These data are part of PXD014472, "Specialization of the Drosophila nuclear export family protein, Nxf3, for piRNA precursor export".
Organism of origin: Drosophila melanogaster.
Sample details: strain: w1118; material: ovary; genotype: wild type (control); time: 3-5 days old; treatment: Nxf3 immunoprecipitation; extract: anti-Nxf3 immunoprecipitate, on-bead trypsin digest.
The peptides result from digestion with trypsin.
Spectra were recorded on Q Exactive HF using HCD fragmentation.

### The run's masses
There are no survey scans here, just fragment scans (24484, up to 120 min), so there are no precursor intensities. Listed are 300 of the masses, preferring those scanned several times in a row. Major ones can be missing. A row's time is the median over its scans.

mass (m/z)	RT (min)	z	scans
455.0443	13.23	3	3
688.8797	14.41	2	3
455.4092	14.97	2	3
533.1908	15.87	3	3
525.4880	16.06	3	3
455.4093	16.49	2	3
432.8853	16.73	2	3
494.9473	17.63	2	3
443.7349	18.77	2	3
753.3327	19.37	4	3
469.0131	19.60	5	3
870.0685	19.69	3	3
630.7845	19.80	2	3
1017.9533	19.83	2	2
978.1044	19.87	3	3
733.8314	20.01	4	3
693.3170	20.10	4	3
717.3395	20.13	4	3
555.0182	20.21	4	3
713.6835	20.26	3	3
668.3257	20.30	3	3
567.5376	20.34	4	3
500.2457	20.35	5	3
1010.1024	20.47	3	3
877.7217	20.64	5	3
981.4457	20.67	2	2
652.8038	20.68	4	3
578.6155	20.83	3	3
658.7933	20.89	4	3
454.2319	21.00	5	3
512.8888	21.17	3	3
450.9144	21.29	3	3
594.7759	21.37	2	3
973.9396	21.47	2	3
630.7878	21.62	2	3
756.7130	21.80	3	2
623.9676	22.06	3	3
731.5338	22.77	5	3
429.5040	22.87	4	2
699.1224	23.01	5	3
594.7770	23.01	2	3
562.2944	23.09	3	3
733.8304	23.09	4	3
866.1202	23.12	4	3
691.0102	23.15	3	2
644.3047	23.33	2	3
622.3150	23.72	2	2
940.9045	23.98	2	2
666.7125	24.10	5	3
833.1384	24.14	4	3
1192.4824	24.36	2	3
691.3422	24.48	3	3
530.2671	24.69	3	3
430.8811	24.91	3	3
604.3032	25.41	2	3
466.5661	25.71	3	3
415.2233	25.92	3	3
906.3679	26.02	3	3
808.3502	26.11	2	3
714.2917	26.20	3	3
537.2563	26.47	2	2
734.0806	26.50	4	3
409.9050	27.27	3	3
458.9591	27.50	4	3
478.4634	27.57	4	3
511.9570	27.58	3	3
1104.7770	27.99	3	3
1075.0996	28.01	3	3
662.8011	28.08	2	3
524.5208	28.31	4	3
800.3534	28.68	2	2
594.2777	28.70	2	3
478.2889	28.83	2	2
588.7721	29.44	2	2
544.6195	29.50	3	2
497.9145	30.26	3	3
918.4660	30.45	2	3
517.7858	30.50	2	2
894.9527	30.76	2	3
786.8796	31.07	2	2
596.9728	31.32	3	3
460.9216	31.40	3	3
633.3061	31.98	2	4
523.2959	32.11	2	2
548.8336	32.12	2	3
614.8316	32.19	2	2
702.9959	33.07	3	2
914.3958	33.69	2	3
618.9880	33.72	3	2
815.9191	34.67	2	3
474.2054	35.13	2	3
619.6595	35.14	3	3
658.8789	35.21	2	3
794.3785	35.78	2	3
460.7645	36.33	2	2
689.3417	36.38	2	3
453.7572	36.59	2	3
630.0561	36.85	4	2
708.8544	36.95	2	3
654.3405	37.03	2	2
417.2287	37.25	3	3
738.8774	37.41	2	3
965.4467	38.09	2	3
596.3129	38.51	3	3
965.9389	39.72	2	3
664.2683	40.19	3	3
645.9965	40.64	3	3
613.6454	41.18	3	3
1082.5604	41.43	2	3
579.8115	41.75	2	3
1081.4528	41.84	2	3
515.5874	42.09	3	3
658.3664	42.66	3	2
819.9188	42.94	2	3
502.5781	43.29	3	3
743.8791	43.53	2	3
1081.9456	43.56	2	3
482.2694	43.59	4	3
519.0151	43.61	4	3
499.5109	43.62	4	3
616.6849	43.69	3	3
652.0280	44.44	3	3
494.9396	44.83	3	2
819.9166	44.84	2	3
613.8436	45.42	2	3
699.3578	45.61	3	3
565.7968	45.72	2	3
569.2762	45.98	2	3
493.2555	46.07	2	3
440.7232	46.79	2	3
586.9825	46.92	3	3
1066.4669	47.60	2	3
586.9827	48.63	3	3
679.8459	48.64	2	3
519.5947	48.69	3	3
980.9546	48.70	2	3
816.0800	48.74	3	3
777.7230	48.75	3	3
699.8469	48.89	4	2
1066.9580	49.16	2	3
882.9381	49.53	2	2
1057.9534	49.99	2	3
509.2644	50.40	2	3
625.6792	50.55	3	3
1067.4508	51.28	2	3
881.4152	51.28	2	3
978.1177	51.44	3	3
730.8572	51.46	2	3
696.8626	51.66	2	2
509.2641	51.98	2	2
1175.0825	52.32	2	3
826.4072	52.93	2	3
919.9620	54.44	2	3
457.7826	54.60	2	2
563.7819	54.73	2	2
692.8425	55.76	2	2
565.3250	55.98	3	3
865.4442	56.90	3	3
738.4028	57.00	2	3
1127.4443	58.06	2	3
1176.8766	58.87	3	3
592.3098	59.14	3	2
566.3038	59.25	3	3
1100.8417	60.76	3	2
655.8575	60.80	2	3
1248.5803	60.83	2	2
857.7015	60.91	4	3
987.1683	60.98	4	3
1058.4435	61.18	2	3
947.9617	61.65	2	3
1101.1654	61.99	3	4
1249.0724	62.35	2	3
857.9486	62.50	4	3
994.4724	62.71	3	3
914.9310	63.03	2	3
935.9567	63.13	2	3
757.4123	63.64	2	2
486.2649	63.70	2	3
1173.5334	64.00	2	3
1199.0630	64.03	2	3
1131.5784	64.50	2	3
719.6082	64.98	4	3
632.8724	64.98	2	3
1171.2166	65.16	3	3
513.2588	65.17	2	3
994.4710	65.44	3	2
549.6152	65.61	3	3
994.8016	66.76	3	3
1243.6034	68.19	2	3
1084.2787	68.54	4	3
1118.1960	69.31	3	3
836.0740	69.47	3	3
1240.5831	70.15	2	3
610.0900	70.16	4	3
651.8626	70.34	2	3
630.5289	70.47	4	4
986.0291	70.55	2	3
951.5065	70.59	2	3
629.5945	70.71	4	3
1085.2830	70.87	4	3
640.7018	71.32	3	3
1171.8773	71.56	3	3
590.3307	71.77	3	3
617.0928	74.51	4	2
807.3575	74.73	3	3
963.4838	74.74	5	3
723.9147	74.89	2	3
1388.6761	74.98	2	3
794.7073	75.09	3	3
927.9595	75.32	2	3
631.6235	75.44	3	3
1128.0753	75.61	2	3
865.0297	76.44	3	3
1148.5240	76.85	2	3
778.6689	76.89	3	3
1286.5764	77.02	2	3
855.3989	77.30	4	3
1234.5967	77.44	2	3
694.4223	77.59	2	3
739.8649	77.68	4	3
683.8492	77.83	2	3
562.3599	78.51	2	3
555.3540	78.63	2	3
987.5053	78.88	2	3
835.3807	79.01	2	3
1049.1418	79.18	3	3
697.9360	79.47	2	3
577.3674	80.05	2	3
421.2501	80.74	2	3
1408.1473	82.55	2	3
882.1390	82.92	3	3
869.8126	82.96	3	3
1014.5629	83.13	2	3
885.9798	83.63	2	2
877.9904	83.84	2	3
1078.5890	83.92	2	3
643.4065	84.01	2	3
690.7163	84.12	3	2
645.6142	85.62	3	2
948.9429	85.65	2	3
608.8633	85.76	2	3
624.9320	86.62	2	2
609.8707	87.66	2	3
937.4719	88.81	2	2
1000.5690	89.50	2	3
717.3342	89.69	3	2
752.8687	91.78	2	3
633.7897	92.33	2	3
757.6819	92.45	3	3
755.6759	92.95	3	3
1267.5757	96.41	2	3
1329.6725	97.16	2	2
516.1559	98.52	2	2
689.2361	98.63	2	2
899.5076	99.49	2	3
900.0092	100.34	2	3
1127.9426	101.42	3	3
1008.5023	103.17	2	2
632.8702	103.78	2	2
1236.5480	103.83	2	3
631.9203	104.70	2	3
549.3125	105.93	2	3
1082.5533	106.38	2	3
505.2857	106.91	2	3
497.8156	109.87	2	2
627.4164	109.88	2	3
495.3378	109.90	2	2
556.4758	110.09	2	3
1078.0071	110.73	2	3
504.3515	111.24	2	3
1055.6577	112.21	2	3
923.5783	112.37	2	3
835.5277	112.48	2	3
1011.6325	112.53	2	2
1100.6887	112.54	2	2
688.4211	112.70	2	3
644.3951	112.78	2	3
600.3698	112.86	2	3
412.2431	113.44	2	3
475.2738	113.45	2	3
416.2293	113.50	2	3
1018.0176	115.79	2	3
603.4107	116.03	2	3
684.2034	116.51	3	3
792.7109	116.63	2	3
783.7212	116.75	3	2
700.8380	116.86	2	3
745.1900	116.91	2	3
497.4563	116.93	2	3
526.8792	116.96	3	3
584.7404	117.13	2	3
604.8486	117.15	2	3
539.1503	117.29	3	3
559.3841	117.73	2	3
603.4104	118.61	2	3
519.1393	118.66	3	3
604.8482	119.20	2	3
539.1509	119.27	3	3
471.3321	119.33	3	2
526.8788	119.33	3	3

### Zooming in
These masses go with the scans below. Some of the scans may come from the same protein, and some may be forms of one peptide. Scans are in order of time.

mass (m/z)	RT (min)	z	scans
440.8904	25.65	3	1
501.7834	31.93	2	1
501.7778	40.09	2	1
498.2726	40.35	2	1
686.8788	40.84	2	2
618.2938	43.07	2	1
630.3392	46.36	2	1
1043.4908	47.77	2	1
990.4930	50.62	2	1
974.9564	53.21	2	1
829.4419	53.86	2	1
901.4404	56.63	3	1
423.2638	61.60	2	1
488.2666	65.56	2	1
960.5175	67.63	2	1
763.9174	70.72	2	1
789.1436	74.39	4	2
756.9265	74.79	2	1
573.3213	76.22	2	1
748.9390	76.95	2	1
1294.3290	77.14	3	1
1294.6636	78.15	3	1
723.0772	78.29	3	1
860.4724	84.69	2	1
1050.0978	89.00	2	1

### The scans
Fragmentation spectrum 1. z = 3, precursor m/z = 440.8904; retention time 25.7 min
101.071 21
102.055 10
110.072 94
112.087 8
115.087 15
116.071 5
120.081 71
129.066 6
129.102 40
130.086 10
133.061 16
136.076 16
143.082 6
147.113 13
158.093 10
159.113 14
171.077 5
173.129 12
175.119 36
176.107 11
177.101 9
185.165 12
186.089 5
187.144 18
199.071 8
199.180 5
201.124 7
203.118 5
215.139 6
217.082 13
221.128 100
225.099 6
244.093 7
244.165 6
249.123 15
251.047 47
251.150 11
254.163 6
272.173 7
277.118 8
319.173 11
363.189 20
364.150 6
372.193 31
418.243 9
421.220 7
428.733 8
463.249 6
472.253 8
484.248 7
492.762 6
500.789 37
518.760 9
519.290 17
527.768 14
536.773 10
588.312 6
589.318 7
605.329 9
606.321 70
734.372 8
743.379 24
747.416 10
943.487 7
Peaks accounted for:
175.119	y1 +R
319.173	y3 +GS
418.243	y4 +V
519.290	y5 +T
606.321	y6 +S
743.379	y7 +H
372.193	y7(2+)
428.733	y8(2+) +L
472.253	y9(2+) +S
536.773	y10(2+) +E
249.123	b2 +TF
158.093	y1-NH3
588.312	y6-H2O
363.189	y7-H2O(2+)
463.249	y9-H2O(2+)
527.768	y10-H2O(2+)
221.128	a2
173.129	int. SL-CO
199.071	int. ES-H2O
201.124	int. SL
217.082	int. ES
225.099	int. HS
251.150	int. LH
277.118	int. FE
364.150	int. FES
102.055	imm E
110.072	imm H
112.087	imm R-NH3
120.081	imm F
Peptide call: TFESLHSTVGSR 0.99
From: Lethal (3) 80Fj, isoform A (l(3)80Fj, Q7PLL6)

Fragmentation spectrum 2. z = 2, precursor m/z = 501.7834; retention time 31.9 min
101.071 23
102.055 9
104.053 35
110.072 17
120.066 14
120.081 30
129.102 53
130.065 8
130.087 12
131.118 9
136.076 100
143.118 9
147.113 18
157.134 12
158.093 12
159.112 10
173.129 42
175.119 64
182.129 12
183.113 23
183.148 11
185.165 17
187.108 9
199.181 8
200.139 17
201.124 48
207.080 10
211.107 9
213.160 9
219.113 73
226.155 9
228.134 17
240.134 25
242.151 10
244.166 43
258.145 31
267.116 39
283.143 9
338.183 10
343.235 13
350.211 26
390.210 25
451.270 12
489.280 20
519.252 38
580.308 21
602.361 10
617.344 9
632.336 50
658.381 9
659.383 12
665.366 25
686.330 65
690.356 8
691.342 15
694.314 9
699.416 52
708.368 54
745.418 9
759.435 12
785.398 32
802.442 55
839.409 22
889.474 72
Peaks accounted for:
175.119	y1 +R
390.210	y4 +SGA
519.252	y5 +E
632.336	y6 +L
745.418	y7 +L
802.442	y8 +G
889.474	y9 +S
201.124	b2 +IS
258.145	b3 +G
158.093	y1-NH3
183.113	b2-H2O
240.134	b3-H2O
173.129	a2
102.055	imm E
Peptide call: ISGLLESGAR 0.99
From: Lethal (3) 80Fj, isoform A (l(3)80Fj, Q7PLL6)
Likely interfering peptide: YMQELYR, charge 2, m/z 501.74; its peaks: y2 338.183, y3 451.270, y4 580.308, y5 708.368, y6 839.409

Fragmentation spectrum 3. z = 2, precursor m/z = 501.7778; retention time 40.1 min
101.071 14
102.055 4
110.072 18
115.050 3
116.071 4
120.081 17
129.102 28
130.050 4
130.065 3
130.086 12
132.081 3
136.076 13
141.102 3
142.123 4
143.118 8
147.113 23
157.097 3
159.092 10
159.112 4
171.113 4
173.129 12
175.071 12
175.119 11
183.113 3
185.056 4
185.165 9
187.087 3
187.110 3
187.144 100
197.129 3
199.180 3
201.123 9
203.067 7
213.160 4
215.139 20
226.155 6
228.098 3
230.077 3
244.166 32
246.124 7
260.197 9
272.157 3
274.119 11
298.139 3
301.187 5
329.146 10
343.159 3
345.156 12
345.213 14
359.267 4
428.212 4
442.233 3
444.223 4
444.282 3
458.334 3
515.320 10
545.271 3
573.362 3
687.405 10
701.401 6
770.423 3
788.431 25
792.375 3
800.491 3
Peaks accounted for:
147.113	y1 +K
260.197	y2 +L
359.267	y3 +V
458.334	y4 +V
573.362	y5 +D
687.405	y6 +N
800.491	y7 +L
203.067	b2 +DS
129.102	y1-H2O
130.086	y1-NH3
185.056	b2-H2O
298.139	b3-H2O
175.071	a2
Peptide call: DSLNDVVLK 0.99
From: Lethal (3) 80Fj, isoform A (l(3)80Fj, Q7PLL6)

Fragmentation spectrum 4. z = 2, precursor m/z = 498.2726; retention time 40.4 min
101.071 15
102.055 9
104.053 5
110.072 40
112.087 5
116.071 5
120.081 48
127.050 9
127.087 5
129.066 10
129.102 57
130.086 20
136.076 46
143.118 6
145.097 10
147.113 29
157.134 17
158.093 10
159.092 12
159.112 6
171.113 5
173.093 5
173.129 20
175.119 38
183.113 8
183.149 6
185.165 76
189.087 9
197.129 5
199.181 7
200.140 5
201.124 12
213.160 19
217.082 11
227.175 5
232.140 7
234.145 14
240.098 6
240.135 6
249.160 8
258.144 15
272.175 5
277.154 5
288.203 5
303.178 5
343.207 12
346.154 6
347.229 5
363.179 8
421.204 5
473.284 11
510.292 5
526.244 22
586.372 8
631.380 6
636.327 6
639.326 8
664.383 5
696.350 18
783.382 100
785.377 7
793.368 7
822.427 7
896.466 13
Peaks accounted for:
175.119	y1 +R
232.140	y2 +G
363.179	y3 +M
526.244	y4 +Y
639.326	y5 +L
696.350	y6 +G
783.382	y7 +S
896.466	y8 +L
213.160	b2 +VL
158.093	y1-NH3
346.154	y3-NH3
185.165	a2
143.118	int. GL-CO
171.113	int. GL
173.129	int. LS-CO
183.113	int. LS-H2O
201.124	int. LS
240.135	int. LSG-H2O
249.160	int. LY-CO
258.144	int. LSG
277.154	int. LY
104.053	imm M
112.087	imm R-NH3
136.076	imm Y
Peptide call: VLSGLYMGR 0.99
From: Lethal (3) 80Fj, isoform A (l(3)80Fj, Q7PLL6)

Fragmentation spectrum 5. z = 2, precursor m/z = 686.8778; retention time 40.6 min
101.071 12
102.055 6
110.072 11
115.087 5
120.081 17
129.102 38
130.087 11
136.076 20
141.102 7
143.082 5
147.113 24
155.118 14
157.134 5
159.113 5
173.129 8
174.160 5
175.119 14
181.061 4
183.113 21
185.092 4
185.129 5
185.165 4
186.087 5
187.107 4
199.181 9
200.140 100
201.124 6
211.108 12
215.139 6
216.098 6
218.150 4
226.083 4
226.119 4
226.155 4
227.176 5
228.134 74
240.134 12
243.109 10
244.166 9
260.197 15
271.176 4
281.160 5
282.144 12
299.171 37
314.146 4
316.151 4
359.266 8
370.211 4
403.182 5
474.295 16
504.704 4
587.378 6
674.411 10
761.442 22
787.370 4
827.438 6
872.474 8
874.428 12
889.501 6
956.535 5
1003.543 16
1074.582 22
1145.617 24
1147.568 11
Peaks accounted for:
147.113	y1 +K
260.197	y2 +L
359.266	y3 +V
474.295	y4 +D
587.378	y5 +I
674.411	y6 +S
761.442	y7 +S
889.501	y8 +Q
1003.543	y9 +N
1074.582	y10 +A
1145.617	y11 +A
228.134	b2 +NL
299.171	b3 +A
370.211	b4 +A
129.102	y1-H2O
130.087	y1-NH3
872.474	y8-NH3
211.108	b2-NH3
281.160	b3-H2O
282.144	b3-NH3
200.140	a2
271.176	a3
115.087	int. AA-CO
143.082	int. AA
157.134	int. LA-CO
173.129	int. SI-CO
183.113	int. SI-H2O
185.129	int. LA
186.087	int. AN
201.124	int. SI
216.098	int. QS
243.109	int. NQ
314.146	int. ANQ
316.151	int. SID
403.182	int. SSID
101.071	imm Q
Peptide call: NLAANQSSIDVLK 0.99
From: Lethal (3) 80Fj, isoform A (l(3)80Fj, Q7PLL6)

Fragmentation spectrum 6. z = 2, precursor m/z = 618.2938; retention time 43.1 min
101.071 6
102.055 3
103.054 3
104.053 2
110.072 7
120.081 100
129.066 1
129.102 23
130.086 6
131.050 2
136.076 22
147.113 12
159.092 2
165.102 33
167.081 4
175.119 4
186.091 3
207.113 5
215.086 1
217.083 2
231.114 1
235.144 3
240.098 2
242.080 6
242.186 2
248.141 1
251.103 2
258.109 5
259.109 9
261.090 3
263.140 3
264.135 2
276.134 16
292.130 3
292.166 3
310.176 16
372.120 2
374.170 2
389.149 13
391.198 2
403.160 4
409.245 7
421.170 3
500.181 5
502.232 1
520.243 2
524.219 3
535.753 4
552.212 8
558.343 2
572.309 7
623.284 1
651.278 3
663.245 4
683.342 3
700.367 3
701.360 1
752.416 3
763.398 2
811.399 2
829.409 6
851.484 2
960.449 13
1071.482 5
Peaks accounted for:
147.113	y1 +K
310.176	y2 +Y
409.245	y3 +V
572.309	y4 +Y
700.367	y5 +Q
829.409	y6 +E
960.449	y7 +M
276.134	b2 +FQ
129.102	y1-H2O
130.086	y1-NH3
292.166	y2-H2O
683.342	y5-NH3
811.399	y6-H2O
535.753	y8-H2O(2+)
259.109	b2-NH3
248.141	a2
235.144	int. YV-CO
240.098	int. EQ-H2O
258.109	int. EQ
261.090	int. ME
263.140	int. YV
264.135	int. QY-CO
292.130	int. QY
389.149	int. QME
391.198	int. QYV
403.160	int. EQY-H2O
421.170	int. EQY
520.243	int. EQYV
552.212	int. MEQY
101.071	imm Q
102.055	imm E
104.053	imm M
120.081	imm F
136.076	imm Y
Peptide call: FQMEQYVYK 0.99
From: Small ribosomal subunit protein uS2 (sta, P38979)

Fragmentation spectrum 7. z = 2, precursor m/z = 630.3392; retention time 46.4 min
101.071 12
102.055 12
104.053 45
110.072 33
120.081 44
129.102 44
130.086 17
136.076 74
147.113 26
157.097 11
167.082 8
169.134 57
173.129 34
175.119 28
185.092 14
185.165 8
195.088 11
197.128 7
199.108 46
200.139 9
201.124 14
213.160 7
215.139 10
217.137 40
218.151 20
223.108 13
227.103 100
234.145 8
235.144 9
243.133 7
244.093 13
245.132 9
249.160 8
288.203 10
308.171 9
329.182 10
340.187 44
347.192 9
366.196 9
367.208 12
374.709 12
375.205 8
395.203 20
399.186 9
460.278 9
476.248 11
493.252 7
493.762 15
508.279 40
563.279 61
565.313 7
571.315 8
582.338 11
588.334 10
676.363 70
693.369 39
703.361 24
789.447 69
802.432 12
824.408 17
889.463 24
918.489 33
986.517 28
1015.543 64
Peaks accounted for:
175.119	y1 +R
476.248	y4 +TAE
563.279	y5 +S
676.363	y6 +I
789.447	y7 +I
918.489	y8 +E
1015.543	y9 +P
508.279	y9(2+)
245.132	b2 +LM
217.137	a2
340.187	int. PEI
102.055	imm E
104.053	imm M
Peptide call: LMPEIISTAER 0.99
From: Lethal (3) 80Fj, isoform A (l(3)80Fj, Q7PLL6)

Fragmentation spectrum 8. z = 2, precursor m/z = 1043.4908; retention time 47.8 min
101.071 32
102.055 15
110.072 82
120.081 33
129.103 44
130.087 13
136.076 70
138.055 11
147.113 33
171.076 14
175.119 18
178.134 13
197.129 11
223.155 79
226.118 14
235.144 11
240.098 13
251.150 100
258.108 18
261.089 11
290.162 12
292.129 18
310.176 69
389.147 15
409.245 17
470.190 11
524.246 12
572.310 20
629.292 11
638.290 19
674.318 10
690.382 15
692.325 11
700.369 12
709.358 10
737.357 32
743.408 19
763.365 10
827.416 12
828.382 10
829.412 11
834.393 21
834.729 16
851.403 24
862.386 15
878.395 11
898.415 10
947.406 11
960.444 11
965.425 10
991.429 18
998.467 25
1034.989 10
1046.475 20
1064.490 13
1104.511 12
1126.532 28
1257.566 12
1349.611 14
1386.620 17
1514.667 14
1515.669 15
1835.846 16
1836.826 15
Against scan 6, this peptide measures about 850.39 Da heavier. The peaks in common include that scan's y1, y2, y3, y4, y5, y6 and y7. Moved by the same mass: that scan's b2 to 1126.532 (b10 here).
Peaks accounted for:
147.113	y1 +K
310.176	y2 +Y
409.245	y3 +V
572.310	y4 +Y
700.369	y5 +Q
829.412	y6 +E
960.444	y7 +M
1349.611	y10 +NFQ
1835.846	y15
251.150	b2 +HL
524.246	b5 +GSE
638.290	b6 +N
737.357	b7 +V
851.403	b8 +N
998.467	b9 +F
1126.532	b10 +Q
1257.566	b11 +M
629.292	b11(2+)
1386.620	b12 +E
1514.667	b13 +Q
129.103	y1-H2O
130.087	y1-NH3
290.162	b3-H2O
223.155	a2
1034.989	prec-NH3(2+)
240.098	int. EQ-H2O
258.108	int. EQ
261.089	int. ME
292.129	int. QY
389.147	int. QME
101.071	imm Q
102.055	imm E
110.072	imm H
120.081	imm F
136.076	imm Y
1515.669	b13 M+1
Peptide call: HLGSENVNFQMEQYVYK 0.99
From: Small ribosomal subunit protein uS2 (sta, P38979)

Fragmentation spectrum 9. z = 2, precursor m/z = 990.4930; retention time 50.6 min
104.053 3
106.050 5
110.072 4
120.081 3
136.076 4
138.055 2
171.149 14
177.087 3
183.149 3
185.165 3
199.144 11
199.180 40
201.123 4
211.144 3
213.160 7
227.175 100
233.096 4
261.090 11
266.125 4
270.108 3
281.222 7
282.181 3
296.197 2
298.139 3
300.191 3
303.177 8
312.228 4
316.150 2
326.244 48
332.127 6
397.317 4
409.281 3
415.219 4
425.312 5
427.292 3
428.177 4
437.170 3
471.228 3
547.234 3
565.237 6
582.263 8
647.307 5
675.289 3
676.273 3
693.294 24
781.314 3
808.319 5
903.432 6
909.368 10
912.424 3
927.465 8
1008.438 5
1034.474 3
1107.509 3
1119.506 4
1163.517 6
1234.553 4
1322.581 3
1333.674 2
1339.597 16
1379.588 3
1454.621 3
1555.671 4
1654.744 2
Peaks accounted for:
106.050	y1 +S
177.087	y2 +A
437.170	y4 +ME
647.307	y6 +PI
912.424	y8 +HQ
1339.597	y12
1454.621	y13 +D
1555.671	y14 +T
1654.744	y15 +V
227.175	b2 +LL
326.244	b3 +V
425.312	b4 +V
1333.674	b12
199.180	a2
397.317	a4
171.149	int. VV-CO
183.149	int. PI-CO
185.165	int. LV-CO
199.144	int. VV
201.123	int. VT
211.144	int. PI
213.160	int. LV
233.096	int. ME-CO
261.090	int. ME
266.125	int. HQ
282.181	int. VVT-H2O
298.139	int. VTD-H2O
300.191	int. VVT
312.228	int. LVV
316.150	int. VTD
332.127	int. MEA
415.219	int. VVTD
428.177	int. TDPN
471.228	int. PIME
565.237	int. PNTDH
693.294	int. PNTDHQ
104.053	imm M
110.072	imm H
Peptide call: LLVVTDPNTDHQPIMEAS 0.99
From: Small ribosomal subunit protein uS2 (sta, P38979)

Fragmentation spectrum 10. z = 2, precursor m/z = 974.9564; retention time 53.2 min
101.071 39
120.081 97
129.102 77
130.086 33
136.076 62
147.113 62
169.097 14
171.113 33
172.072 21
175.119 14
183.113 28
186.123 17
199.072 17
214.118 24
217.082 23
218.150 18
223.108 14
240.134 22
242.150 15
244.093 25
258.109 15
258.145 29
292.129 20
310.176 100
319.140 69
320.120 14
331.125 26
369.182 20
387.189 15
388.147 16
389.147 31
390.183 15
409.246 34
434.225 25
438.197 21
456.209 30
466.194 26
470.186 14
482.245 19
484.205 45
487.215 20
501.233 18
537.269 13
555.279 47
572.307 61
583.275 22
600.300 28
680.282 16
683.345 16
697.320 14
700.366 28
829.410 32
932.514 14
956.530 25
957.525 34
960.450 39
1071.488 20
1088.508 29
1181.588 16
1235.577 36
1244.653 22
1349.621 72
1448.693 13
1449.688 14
Compared with scan 8, this peptide measures about 137.07 Da lighter. Shared peaks include that scan's y1, y2, y3, y4, y5, y6, y7 and y10. Shifted by that mass: scan 8's b6 to 501.233 (b5 here), b7 to 600.300 (b6 here).
Peaks accounted for:
147.113	y1 +K
310.176	y2 +Y
409.246	y3 +V
572.307	y4 +Y
700.366	y5 +Q
829.410	y6 +E
960.450	y7 +M
1088.508	y8 +Q
1235.577	y9 +F
1349.621	y10 +N
1448.693	y11 +V
171.113	b2 +LG
258.145	b3 +S
387.189	b4 +E
501.233	b5 +N
600.300	b6 +V
129.102	y1-H2O
130.086	y1-NH3
555.279	y4-NH3
683.345	y5-NH3
1071.488	y8-NH3
240.134	b3-H2O
484.205	b5-NH3
583.275	b6-NH3
697.320	b7-NH3
186.123	int. NV-CO
199.072	int. SE-H2O
214.118	int. NV
217.082	int. SE
244.093	int. EN
258.109	int. EQ
292.129	int. QY
331.125	int. SEN
388.147	int. GSEN
389.147	int. QME
101.071	imm Q
120.081	imm F
136.076	imm Y
1449.688	y11 M+1
Peptide call: LGSENVNFQMEQYVYK 0.99
From: Small ribosomal subunit protein uS2 (sta, P38979)

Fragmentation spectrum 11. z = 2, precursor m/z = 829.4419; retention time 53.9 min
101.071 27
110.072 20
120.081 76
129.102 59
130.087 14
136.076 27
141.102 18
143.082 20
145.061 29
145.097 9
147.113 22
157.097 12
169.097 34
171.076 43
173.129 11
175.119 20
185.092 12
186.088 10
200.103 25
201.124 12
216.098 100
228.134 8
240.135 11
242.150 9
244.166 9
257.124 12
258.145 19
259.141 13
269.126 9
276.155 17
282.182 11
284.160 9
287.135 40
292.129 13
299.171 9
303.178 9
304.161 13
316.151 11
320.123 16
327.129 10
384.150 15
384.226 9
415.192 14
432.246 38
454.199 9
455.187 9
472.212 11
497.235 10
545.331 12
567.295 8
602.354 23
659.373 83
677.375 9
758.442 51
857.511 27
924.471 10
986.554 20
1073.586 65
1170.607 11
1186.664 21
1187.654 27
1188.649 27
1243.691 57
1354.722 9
Peaks accounted for:
147.113	y1 +K
276.155	y2 +E
432.246	y4 +GV
545.331	y5 +L
602.354	y6 +G
659.373	y7 +G
758.442	y8 +V
857.511	y9 +V
986.554	y10 +E
1073.586	y11 +S
1186.664	y12 +L
1243.691	y13 +G
145.061	b2 +SG
216.098	b3 +A
287.135	b4 +A
415.192	b5 +Q
472.212	b6 +G
129.102	y1-H2O
130.087	y1-NH3
258.145	y2-H2O
1354.722	y14-NH3
677.375	y14-H2O(2+)
269.126	b4-H2O
455.187	b6-NH3
567.295	b7-H2O
259.141	a4
143.082	int. AA
157.097	int. VG
173.129	int. LS-CO
186.088	int. QG
200.103	int. AQ
201.124	int. LS
228.134	int. GGL
257.124	int. AQG
299.171	int. QGL
316.151	int. SEV
101.071	imm Q
Peptide call: SGAAQGLSEVVGGLGVEK 0.99
From: Lethal (3) 80Fj, isoform A (l(3)80Fj, Q7PLL6)

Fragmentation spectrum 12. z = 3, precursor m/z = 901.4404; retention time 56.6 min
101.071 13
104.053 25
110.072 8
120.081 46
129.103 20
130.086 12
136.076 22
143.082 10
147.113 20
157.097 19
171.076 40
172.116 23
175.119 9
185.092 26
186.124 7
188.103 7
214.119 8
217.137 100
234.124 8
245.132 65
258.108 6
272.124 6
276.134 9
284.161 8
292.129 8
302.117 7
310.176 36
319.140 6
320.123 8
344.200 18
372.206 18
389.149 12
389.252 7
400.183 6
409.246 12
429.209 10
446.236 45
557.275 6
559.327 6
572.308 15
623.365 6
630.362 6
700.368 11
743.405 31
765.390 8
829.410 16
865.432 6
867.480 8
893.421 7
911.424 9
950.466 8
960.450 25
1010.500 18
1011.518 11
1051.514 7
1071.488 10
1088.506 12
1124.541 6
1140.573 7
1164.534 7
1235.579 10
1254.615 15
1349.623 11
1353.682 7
Relative to scan 8, this peptide measures about 616.33 Da heavier. The peaks in common include that scan's y1, y2, y3, y4, y5, y6, y7 and y10. Moved by the same mass: that scan's b2 to 867.480 (b8 here), b5 to 1140.573 (b11 here), b6 to 1254.615 (b12 here), b7 to 1353.682 (b13 here).
Peaks accounted for:
147.113	y1 +K
310.176	y2 +Y
409.246	y3 +V
572.308	y4 +Y
700.368	y5 +Q
829.410	y6 +E
960.450	y7 +M
1088.506	y8 +Q
1235.579	y9 +F
1349.623	y10 +N
245.132	b2 +ML
344.200	b3 +V
867.480	b8
1140.573	b11 +GSE
1254.615	b12 +N
1353.682	b13 +V
129.103	y1-H2O
130.086	y1-NH3
1071.488	y8-NH3
217.137	a2
186.124	int. NV-CO
214.119	int. NV
258.108	int. EQ
276.134	int. FQ
292.129	int. QY
389.149	int. QME
101.071	imm Q
104.053	imm M
110.072	imm H
120.081	imm F
136.076	imm Y
Peptide call: MLVATTHLGSENVNFQMEQYVYK 0.99
From: Small ribosomal subunit protein uS2 (sta, P38979)

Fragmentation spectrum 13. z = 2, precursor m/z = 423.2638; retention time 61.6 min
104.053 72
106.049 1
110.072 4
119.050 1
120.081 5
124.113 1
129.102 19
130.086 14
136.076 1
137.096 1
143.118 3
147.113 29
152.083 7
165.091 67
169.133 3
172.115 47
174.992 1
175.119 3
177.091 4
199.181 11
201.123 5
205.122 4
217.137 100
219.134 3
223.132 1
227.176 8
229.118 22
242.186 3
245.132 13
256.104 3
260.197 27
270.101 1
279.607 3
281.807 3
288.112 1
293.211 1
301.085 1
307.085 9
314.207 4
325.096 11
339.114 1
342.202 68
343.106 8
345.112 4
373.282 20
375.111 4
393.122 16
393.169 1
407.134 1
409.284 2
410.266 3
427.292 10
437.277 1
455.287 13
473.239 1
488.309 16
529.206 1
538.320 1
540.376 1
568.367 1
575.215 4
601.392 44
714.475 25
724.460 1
Peaks accounted for:
147.113	y1 +K
260.197	y2 +L
373.282	y3 +L
488.309	y4 +D
601.392	y5 +L
714.475	y6 +L
245.132	b2 +ML
473.239	b4 +LD
129.102	y1-H2O
130.086	y1-NH3
242.186	y2-H2O
217.137	a2
199.181	int. LL-CO
201.123	int. LD-CO
227.176	int. LL
229.118	int. LD
342.202	int. LLD
455.287	int. LLDL
104.053	imm M
Peptide call: MLLDLLK 0.99
From: Lethal (3) 80Fj, isoform A (l(3)80Fj, Q7PLL6)

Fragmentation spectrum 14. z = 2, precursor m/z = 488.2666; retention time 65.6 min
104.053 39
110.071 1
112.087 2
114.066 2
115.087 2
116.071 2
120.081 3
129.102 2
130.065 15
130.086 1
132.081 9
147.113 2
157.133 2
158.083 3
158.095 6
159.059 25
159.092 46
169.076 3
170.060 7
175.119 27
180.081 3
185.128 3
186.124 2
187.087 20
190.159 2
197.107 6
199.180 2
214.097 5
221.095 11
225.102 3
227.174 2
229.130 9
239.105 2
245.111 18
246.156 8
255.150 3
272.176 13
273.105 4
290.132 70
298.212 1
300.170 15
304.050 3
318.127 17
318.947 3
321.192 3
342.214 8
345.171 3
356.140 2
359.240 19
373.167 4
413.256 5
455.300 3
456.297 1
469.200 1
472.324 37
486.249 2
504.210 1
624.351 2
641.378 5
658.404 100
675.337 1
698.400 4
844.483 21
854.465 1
Peaks accounted for:
175.119	y1 +R
246.156	y2 +A
359.240	y3 +L
472.324	y4 +L
658.404	y5 +W
844.483	y6 +W
318.127	b2 +MW
504.210	b3 +W
158.095	y1-NH3
229.130	y2-NH3
342.214	y3-NH3
455.300	y4-NH3
641.378	y5-NH3
321.192	y5-NH3(2+)
290.132	a2
157.133	int. LA-CO
185.128	int. LA
199.180	int. LL-CO
227.174	int. LL
272.176	int. WL-CO
298.212	int. LLA
300.170	int. WL
345.171	int. WW-CO
373.167	int. WW
413.256	int. WLL
486.249	int. WWL
104.053	imm M
112.087	imm R-NH3
159.092	imm W
Peptide call: MWWLLAR 0.99
From: Small ribosomal subunit protein uS2 (sta, P38979)

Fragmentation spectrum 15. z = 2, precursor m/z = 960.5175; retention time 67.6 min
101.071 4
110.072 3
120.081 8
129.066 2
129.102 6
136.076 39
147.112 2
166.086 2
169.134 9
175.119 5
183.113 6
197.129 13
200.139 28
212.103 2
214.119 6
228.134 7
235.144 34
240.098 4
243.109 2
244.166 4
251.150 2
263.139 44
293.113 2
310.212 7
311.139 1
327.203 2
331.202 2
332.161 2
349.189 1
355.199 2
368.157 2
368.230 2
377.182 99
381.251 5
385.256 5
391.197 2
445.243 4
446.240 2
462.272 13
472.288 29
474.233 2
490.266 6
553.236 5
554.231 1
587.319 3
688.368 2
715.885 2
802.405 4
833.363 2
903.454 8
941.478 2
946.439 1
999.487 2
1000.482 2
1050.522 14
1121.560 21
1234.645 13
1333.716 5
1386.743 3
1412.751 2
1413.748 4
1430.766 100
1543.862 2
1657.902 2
Peaks accounted for:
175.119	y1 +R
385.256	y3 +PL
472.288	y4 +S
688.368	y6 +TD
802.405	y7 +N
903.454	y8 +T
1050.522	y9 +F
1121.560	y10 +A
1234.645	y11 +I
1430.766	y13 +PV
715.885	y13(2+)
1543.862	y14 +I
1657.902	y15 +N
263.139	b2 +YV
377.182	b3 +N
490.266	b4 +I
587.319	b5 +P
1333.716	b12
368.230	y3-NH3
1412.751	y13-H2O
1413.748	y13-NH3
235.144	a2
349.189	a3
462.272	a4
169.134	int. PV-CO
197.129	int. PV
200.139	int. NI-CO
214.119	int. VN
228.134	int. NI
310.212	int. IPV
327.203	int. VNI
381.251	int. PVIA
120.081	imm F
136.076	imm Y
Peptide call: YVNIPVIAFTNTDSPLR 0.99
From: Small ribosomal subunit protein uS2 (sta, P38979)

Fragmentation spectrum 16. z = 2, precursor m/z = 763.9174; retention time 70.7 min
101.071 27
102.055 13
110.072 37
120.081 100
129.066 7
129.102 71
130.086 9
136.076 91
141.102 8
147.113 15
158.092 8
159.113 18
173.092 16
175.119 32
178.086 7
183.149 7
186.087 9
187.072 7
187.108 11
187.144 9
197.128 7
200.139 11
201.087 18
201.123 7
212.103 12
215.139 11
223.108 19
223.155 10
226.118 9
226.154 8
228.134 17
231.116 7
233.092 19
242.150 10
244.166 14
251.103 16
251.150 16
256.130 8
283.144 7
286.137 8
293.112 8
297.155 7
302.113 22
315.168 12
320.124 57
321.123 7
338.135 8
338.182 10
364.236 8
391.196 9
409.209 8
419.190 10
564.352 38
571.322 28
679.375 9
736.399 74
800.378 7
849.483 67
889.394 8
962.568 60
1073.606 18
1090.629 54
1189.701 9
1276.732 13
Peaks accounted for:
175.119	y1 +R
338.182	y2 +Y
564.352	y4 +LL
679.375	y5 +D
736.399	y6 +G
849.483	y7 +L
962.568	y8 +L
1090.629	y9 +Q
1189.701	y10 +V
1276.732	y11 +S
251.103	b2 +YS
338.135	b3 +S
158.092	y1-NH3
1073.606	y9-NH3
233.092	b2-H2O
320.124	b3-H2O
419.190	b4-H2O
223.108	a2
159.113	int. SV-CO
187.108	int. SV
200.139	int. VQ-CO
228.134	int. VQ
242.150	int. QL
297.155	int. SVQ-H2O
315.168	int. SVQ
101.071	imm Q
136.076	imm Y
Peptide call: YSSVQLLGDLLYR 0.99
From: Lethal (3) 80Fj, isoform A (l(3)80Fj, Q7PLL6)

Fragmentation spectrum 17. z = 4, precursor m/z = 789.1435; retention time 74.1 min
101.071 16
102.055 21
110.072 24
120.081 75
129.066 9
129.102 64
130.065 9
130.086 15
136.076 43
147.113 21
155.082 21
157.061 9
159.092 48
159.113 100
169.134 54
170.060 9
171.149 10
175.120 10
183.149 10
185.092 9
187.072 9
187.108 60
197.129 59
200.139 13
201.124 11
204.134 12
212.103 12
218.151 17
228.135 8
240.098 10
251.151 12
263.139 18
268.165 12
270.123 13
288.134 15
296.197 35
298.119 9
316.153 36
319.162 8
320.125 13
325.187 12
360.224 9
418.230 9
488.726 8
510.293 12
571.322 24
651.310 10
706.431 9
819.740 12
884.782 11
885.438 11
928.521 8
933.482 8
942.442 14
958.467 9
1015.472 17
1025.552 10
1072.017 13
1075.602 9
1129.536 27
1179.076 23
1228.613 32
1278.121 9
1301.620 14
Peaks accounted for:
147.113	y1 +K
218.151	y2 +A
360.224	y4 +AA
1301.620	y12
651.310	y12(2+)
1015.472	y17(2+)
1072.017	y18(2+) +L
1129.536	y19(2+) +D
1179.076	y20(2+) +V
1228.613	y21(2+) +V
1278.121	y22(2+) +V
884.782	y23(3+) +P
187.108	b2 +SV
316.153	b3 +E
129.102	y1-H2O
130.086	y1-NH3
200.139	y2-H2O
201.124	y2-NH3
159.113	a2
169.134	int. PV-CO
197.129	int. PV
296.197	int. PVV
510.293	int. PVVVD
102.055	imm E
120.081	imm F
136.076	imm Y
159.092	imm W
Peptide call: SVEWPVVVDLFFYRDPEEAEKEEAAAK 0.99
From: Small ribosomal subunit protein uS2 (sta, P38979)

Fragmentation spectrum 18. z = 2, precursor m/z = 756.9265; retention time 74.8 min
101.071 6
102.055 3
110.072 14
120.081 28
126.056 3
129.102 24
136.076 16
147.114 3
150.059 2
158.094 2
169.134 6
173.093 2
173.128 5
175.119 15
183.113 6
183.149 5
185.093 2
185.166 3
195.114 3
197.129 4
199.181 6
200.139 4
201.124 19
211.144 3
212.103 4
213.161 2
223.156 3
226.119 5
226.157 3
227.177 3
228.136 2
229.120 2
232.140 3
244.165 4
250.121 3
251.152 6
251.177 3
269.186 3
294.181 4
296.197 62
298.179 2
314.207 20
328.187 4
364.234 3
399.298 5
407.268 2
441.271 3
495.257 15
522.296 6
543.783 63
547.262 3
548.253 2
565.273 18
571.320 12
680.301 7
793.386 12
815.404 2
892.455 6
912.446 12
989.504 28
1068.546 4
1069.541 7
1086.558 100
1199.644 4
Peaks accounted for:
175.119	y1 +R
565.273	y4 +QFD
680.301	y5 +D
793.386	y6 +L
892.455	y7 +V
989.504	y8 +P
495.257	y8(2+)
1086.558	y9 +P
543.783	y9(2+)
1199.644	y10 +L
201.124	b2 +LS
314.207	b3 +L
158.094	y1-NH3
547.262	y4-H2O
1068.546	y9-H2O
1069.541	y9-NH3
183.113	b2-H2O
296.197	b3-H2O
173.128	a2
169.134	int. PV-CO
183.149	int. LP-CO
185.166	int. VL-CO
195.114	int. PP
197.129	int. PV
199.181	int. LL-CO
211.144	int. LP
213.161	int. VL
227.177	int. LL
229.120	int. LD
294.181	int. PPV
328.187	int. VLD
407.268	int. LPPV
522.296	int. PPVLD
101.071	imm Q
120.081	imm F
Peptide call: LSLLPPVLDQFDR 0.99
From: Lethal (3) 80Fj, isoform A (l(3)80Fj, Q7PLL6)

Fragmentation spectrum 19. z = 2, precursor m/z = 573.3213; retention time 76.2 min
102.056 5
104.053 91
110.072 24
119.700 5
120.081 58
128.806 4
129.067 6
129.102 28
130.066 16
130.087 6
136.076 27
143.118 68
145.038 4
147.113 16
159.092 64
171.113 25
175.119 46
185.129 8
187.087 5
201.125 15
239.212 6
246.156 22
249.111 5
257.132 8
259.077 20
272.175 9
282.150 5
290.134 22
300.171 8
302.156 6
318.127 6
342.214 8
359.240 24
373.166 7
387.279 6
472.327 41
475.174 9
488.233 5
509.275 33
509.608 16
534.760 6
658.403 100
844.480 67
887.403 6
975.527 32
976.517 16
Against scan 14, the neutral mass is about 170.11 Da heavier. The peaks in common include that scan's y1, y2, y3, y4, y5 and y6. Moved by the same mass: scan 14's b2 to 488.233 (b4 here).
Peaks accounted for:
175.119	y1 +R
246.156	y2 +A
359.240	y3 +L
472.327	y4 +L
658.403	y5 +W
844.480	y6 +W
975.527	y7 +M
171.113	b2 +GL
302.156	b3 +M
488.233	b4 +W
342.214	y3-NH3
143.118	a2
185.129	int. LA
272.175	int. WL-CO
290.134	int. MW-CO
300.171	int. WL
318.127	int. MW
373.166	int. WW
104.053	imm M
159.092	imm W
Peptide call: GLMWWLLAR 0.99
From: Small ribosomal subunit protein uS2 (sta, P38979)

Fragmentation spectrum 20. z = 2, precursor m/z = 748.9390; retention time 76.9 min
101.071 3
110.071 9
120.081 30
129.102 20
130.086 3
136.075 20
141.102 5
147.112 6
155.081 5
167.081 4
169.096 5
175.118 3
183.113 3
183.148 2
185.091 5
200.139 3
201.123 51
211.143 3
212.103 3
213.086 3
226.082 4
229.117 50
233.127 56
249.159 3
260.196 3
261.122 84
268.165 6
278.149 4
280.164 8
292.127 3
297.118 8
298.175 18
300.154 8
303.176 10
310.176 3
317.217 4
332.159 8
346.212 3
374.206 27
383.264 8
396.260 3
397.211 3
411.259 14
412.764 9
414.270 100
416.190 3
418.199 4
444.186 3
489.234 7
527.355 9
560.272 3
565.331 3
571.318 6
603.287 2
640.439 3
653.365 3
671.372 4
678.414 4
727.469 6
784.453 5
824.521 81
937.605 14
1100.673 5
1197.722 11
Peaks accounted for:
147.112	y1 +K
260.196	y2 +L
317.217	y3 +G
414.270	y4 +P
527.355	y5 +I
640.439	y6 +I
727.469	y7 +S
824.521	y8 +P
412.764	y8(2+)
937.605	y9 +L
1100.673	y10 +Y
1197.722	y11 +P
229.117	b2 +DL
300.154	b3 +A
397.211	b4 +P
560.272	b5 +Y
129.102	y1-H2O
130.086	y1-NH3
396.260	y4-H2O
201.123	a2
141.102	int. AP-CO
155.081	int. PG
167.081	int. PS-H2O
169.096	int. AP
183.148	int. LP-CO
185.091	int. PS
211.143	int. LP
233.127	int. PY-CO
261.122	int. PY
268.165	int. IPG
280.164	int. LPS-H2O
298.175	int. LPS
332.159	int. APY
374.206	int. PYL
411.259	int. LPSI
565.331	int. PSIIPG
671.372	int. PYLPSI
136.075	imm Y
Peptide call: DLAPYLPSIIPGLK 0.99
From: Lethal (3) 80Fj, isoform A (l(3)80Fj, Q7PLL6)

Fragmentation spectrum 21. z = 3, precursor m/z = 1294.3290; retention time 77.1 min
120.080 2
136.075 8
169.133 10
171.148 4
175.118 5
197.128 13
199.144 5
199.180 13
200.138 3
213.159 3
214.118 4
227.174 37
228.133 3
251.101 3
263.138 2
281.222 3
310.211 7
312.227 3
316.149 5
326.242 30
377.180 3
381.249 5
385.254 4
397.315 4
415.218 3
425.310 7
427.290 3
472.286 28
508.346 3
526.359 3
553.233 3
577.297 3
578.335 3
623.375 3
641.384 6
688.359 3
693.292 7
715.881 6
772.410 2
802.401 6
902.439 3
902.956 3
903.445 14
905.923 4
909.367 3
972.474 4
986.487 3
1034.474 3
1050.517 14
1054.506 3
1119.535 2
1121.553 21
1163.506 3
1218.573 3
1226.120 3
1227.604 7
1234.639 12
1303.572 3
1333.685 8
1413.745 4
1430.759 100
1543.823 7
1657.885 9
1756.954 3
Against scan 9, this peptide measures about 1900.99 Da heavier. Recurring here: scan 9's b2, b3 and b4.
Peaks accounted for:
175.118	y1 +R
385.254	y3 +PL
472.286	y4 +S
688.359	y6 +TD
802.401	y7 +N
903.445	y8 +T
1050.517	y9 +F
1121.553	y10 +A
1234.639	y11 +I
1430.759	y13 +PV
1657.885	y15 +NI
1756.954	y16 +V
227.174	b2 +LL
326.242	b3 +V
425.310	b4 +V
526.359	b5 +T
641.384	b6 +D
772.410	b14(2+)
902.439	b16(2+) +ME
1226.120	b22(2+)
228.133	y4-NH3(2+)
508.346	b5-H2O
623.375	b6-H2O
972.474	b18-H2O(2+)
1054.506	b19-NH3(2+)
199.180	a2
397.315	a4
169.133	int. PV-CO
171.148	int. VV-CO
197.128	int. PV
199.144	int. VV
213.159	int. LV
214.118	int. VN
251.101	int. SY
263.138	int. YV
310.211	int. IPV
312.227	int. LVV
316.149	int. VTD
377.180	int. YVN
381.249	int. PVIA
415.218	int. VVTD
693.292	int. PNTDHQ
120.080	imm F
136.075	imm Y
Peptide call: LLVVTDPNTDHQPIMEASYVNIPVIAFTNTDSPLR 0.99
From: Small ribosomal subunit protein uS2 (sta, P38979)

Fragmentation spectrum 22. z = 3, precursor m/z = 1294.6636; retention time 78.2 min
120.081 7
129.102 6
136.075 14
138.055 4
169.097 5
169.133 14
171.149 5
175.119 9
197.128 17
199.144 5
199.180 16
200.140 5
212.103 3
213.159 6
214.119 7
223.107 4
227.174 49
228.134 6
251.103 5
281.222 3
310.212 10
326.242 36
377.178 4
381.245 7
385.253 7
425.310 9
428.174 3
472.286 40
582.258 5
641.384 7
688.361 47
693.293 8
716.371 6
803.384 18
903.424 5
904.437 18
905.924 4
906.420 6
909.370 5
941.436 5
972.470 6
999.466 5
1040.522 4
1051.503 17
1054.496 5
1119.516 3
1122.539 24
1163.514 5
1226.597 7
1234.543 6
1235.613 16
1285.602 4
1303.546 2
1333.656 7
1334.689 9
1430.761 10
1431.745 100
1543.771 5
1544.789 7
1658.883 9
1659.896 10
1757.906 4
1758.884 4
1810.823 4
Against scan 21, the neutral mass is about 1.00 Da heavier. Recurring here: that scan's b2, b3, b4, b6, y1, y3, y4 and y6. Shifted by that mass: scan 21's y8 to 904.437, y9 to 1051.503, y10 to 1122.539, y13 to 1431.745, y15 to 1658.883.
Peaks accounted for:
175.119	y1 +R
385.253	y3 +PL
472.286	y4 +S
688.361	y6 +TD
803.384	y7 +N[Deamidated]
904.437	y8 +T
1051.503	y9 +F
1122.539	y10 +A
1235.613	y11 +I
1334.689	y12 +V
1431.745	y13 +P
716.371	y13(2+)
1658.883	y15 +NI
227.174	b2 +LL
326.242	b3 +V
425.310	b4 +V
641.384	b6 +TD
1333.656	b12
228.134	y4-NH3(2+)
972.470	b18-H2O(2+)
1054.496	b19-NH3(2+)
199.180	a2
169.133	int. PV-CO
171.149	int. VV-CO
197.128	int. PV
199.144	int. VV
212.103	int. PN
213.159	int. LV
214.119	int. VN
223.107	int. SY-CO
251.103	int. SY
310.212	int. IPV
377.178	int. YVN
381.245	int. PVIA
428.174	int. TDPN
693.293	int. PNTDHQ
120.081	imm F
136.075	imm Y
1659.896	y15 M+1
Peptide call: LLVVTDPNTDHQPIMEASYVNIPVIAFTN[Deamidated]TDSPLR 0.99
From: Small ribosomal subunit protein uS2 (sta, P38979)

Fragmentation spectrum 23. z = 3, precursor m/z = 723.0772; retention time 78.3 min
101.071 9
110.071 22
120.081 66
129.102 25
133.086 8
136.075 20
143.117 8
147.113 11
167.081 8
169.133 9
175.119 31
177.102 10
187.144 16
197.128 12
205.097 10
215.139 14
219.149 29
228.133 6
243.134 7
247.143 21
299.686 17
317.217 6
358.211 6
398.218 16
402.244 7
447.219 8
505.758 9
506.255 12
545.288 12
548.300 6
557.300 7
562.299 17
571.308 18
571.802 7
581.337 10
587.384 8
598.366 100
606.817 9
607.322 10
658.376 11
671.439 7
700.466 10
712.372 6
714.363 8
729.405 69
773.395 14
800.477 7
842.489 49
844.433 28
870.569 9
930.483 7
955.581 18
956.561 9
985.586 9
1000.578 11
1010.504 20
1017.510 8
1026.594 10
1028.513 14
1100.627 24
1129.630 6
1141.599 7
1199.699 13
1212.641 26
Peaks accounted for:
175.119	y1 +R
402.244	y3 +VQ
598.366	y5 +PV
299.686	y5(2+)
729.405	y6 +M
842.489	y7 +I
955.581	y8 +L
398.218	b3 +FIH
545.288	b4 +F
658.376	b5 +I
773.395	b6 +D
844.433	b7 +A
1028.513	b9 +PS
1141.599	b10 +L
571.308	b10(2+)
1212.641	b11 +A
606.817	b11(2+)
581.337	y5-NH3
712.372	y6-NH3
1010.504	b9-H2O
505.758	b9-H2O(2+)
562.299	b10-H2O(2+)
169.133	int. PV-CO
197.128	int. PV
228.133	int. VQ
101.071	imm Q
110.071	imm H
120.081	imm F
607.322	b11(2+) M+1
Peptide call: FIHFIDAPSLALIMPVVQR 0.99
From: Lethal (3) 80Fj, isoform A (l(3)80Fj, Q7PLL6)
Likely interfering peptide: VFVDDGLISLIVR, charge 2, m/z 723.42; its peaks: b2 247.143, y5 587.384, y6 700.466, y8 870.569, y10 1100.627, y11 1199.699

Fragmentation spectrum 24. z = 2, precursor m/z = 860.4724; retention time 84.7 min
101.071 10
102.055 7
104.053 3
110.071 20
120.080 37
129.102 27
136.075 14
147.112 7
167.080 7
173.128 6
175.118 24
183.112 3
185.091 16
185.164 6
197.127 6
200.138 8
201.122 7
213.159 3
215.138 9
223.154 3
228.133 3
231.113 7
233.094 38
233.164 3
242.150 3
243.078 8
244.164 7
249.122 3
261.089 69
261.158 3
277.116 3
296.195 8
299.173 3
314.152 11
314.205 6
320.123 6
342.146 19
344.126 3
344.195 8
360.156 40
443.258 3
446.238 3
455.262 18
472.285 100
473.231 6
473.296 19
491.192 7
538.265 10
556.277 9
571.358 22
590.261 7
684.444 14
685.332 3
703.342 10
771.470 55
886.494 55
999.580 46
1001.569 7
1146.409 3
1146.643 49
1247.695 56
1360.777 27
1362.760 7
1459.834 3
Peaks accounted for:
175.118	y1 +R
472.285	y4 +PTV
571.358	y5 +V
684.444	y6 +L
771.470	y7 +S
886.494	y8 +D
999.580	y9 +I
1146.643	y10 +F
1247.695	y11 +T
1360.777	y12 +L
1459.834	y13 +V
261.089	b2 +EM
360.156	b3 +V
455.262	y4-NH3
243.078	b2-H2O
342.146	b3-H2O
556.277	b5-H2O
703.342	b6-H2O
102.055	a1
233.094	a2
173.128	int. SL-CO
183.112	int. SL-H2O
185.164	int. VL-CO
197.127	int. VP
201.122	int. SL
213.159	int. VL
215.138	int. LT
231.113	int. MV
233.164	int. FI-CO
249.122	int. TF
261.158	int. FI
296.195	int. VLT-H2O
314.205	int. VLT
104.053	imm M
120.080	imm F
Peptide call: EMVLTFIDSLVPTVR 0.99
From: Lethal (3) 80Fj, isoform A (l(3)80Fj, Q7PLL6)

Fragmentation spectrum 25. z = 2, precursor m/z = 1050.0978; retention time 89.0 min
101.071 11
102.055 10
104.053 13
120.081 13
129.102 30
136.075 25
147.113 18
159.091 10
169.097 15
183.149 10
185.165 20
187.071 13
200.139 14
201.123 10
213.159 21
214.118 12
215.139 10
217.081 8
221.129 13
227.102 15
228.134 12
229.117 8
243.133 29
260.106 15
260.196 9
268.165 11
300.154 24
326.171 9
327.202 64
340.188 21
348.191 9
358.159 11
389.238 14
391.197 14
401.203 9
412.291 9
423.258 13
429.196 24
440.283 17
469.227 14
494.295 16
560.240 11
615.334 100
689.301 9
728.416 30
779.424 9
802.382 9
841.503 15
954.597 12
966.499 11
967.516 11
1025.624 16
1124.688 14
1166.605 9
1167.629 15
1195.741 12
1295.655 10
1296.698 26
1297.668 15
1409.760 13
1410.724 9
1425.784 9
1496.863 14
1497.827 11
Peaks accounted for:
147.113	y1 +K
389.238	y3 +LE
615.334	y5 +PE
728.416	y6 +L
841.503	y7 +L
954.597	y8 +L
1025.624	y9 +A
1124.688	y10 +V
1195.741	y11 +A
1496.863	y14 +AET
213.159	b2 +IV
327.202	b3 +N
440.283	b4 +L
129.102	y1-H2O
423.258	b4-NH3
185.165	a2
412.291	a4
340.188	int. LPE
348.191	int. LYA
391.197	int. NLY
401.203	int. ETAV
469.227	int. PELE
102.055	imm E
136.075	imm Y
Peptide call: IVNLYAETAVALLLPELEK 0.90
From: Lethal (3) 80Fj, isoform A (l(3)80Fj, Q7PLL6)

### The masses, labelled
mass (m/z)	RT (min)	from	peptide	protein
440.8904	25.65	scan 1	TFESLHSTVGSR	l(3)80Fj
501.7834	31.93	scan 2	ISGLLESGAR	l(3)80Fj
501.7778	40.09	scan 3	DSLNDVVLK	l(3)80Fj
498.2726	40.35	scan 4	VLSGLYMGR	l(3)80Fj
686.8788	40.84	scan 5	NLAANQSSIDVLK	l(3)80Fj
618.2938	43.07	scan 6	FQMEQYVYK	sta
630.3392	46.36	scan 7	LMPEIISTAER	l(3)80Fj
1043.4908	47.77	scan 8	HLGSENVNFQMEQYVYK	sta
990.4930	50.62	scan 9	LLVVTDPNTDHQPIMEAS	sta
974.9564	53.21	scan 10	LGSENVNFQMEQYVYK	sta
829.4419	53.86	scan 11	SGAAQGLSEVVGGLGVEK	l(3)80Fj
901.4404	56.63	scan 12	MLVATTHLGSENVNFQMEQYVYK	sta
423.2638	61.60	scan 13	MLLDLLK	l(3)80Fj
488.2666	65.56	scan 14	MWWLLAR	sta
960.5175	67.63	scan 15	YVNIPVIAFTNTDSPLR	sta
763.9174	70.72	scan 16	YSSVQLLGDLLYR	l(3)80Fj
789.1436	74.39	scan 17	SVEWPVVVDLFFYRDPEEAEKEEAAAK	sta
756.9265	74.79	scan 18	LSLLPPVLDQFDR	l(3)80Fj
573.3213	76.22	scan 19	GLMWWLLAR	sta
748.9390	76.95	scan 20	DLAPYLPSIIPGLK	l(3)80Fj
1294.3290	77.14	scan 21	LLVVTDPNTDHQPIMEASYVNIPVIAFTNTDSPLR	sta
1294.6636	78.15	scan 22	LLVVTDPNTDHQPIMEASYVNIPVIAFTN[Deamidated]TDSPLR	sta
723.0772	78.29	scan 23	FIHFIDAPSLALIMPVVQR	l(3)80Fj
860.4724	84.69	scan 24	EMVLTFIDSLVPTVR	l(3)80Fj
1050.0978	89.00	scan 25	IVNLYAETAVALLLPELEK	l(3)80Fj

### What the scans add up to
- Scans 1, 2, 3, 4, 5, 7, 11, 13, 16, 18, 20, 23, 24 and 25: 14 peptides of Lethal (3) 80Fj, isoform A (l(3)80Fj, Q7PLL6). These scans cover residues 1005-1011, 1168-1180, 1562-1580, 1608-1621, 1672-1689, 1693-1703, 1762-1780, 1791-1803, 1843-1851, 1955-1969, 1986-1997, 2537-2549 and 2590-2608 of its 2630 residues.
- Scans 6, 8, 9, 10, 12, 14, 15, 17, 19, 21 and 22: 10 peptides of Small ribosomal subunit protein uS2 (sta, P38979). These scans cover residues 18-40, 121-155, 172-180 and 192-218 of its 270 residues.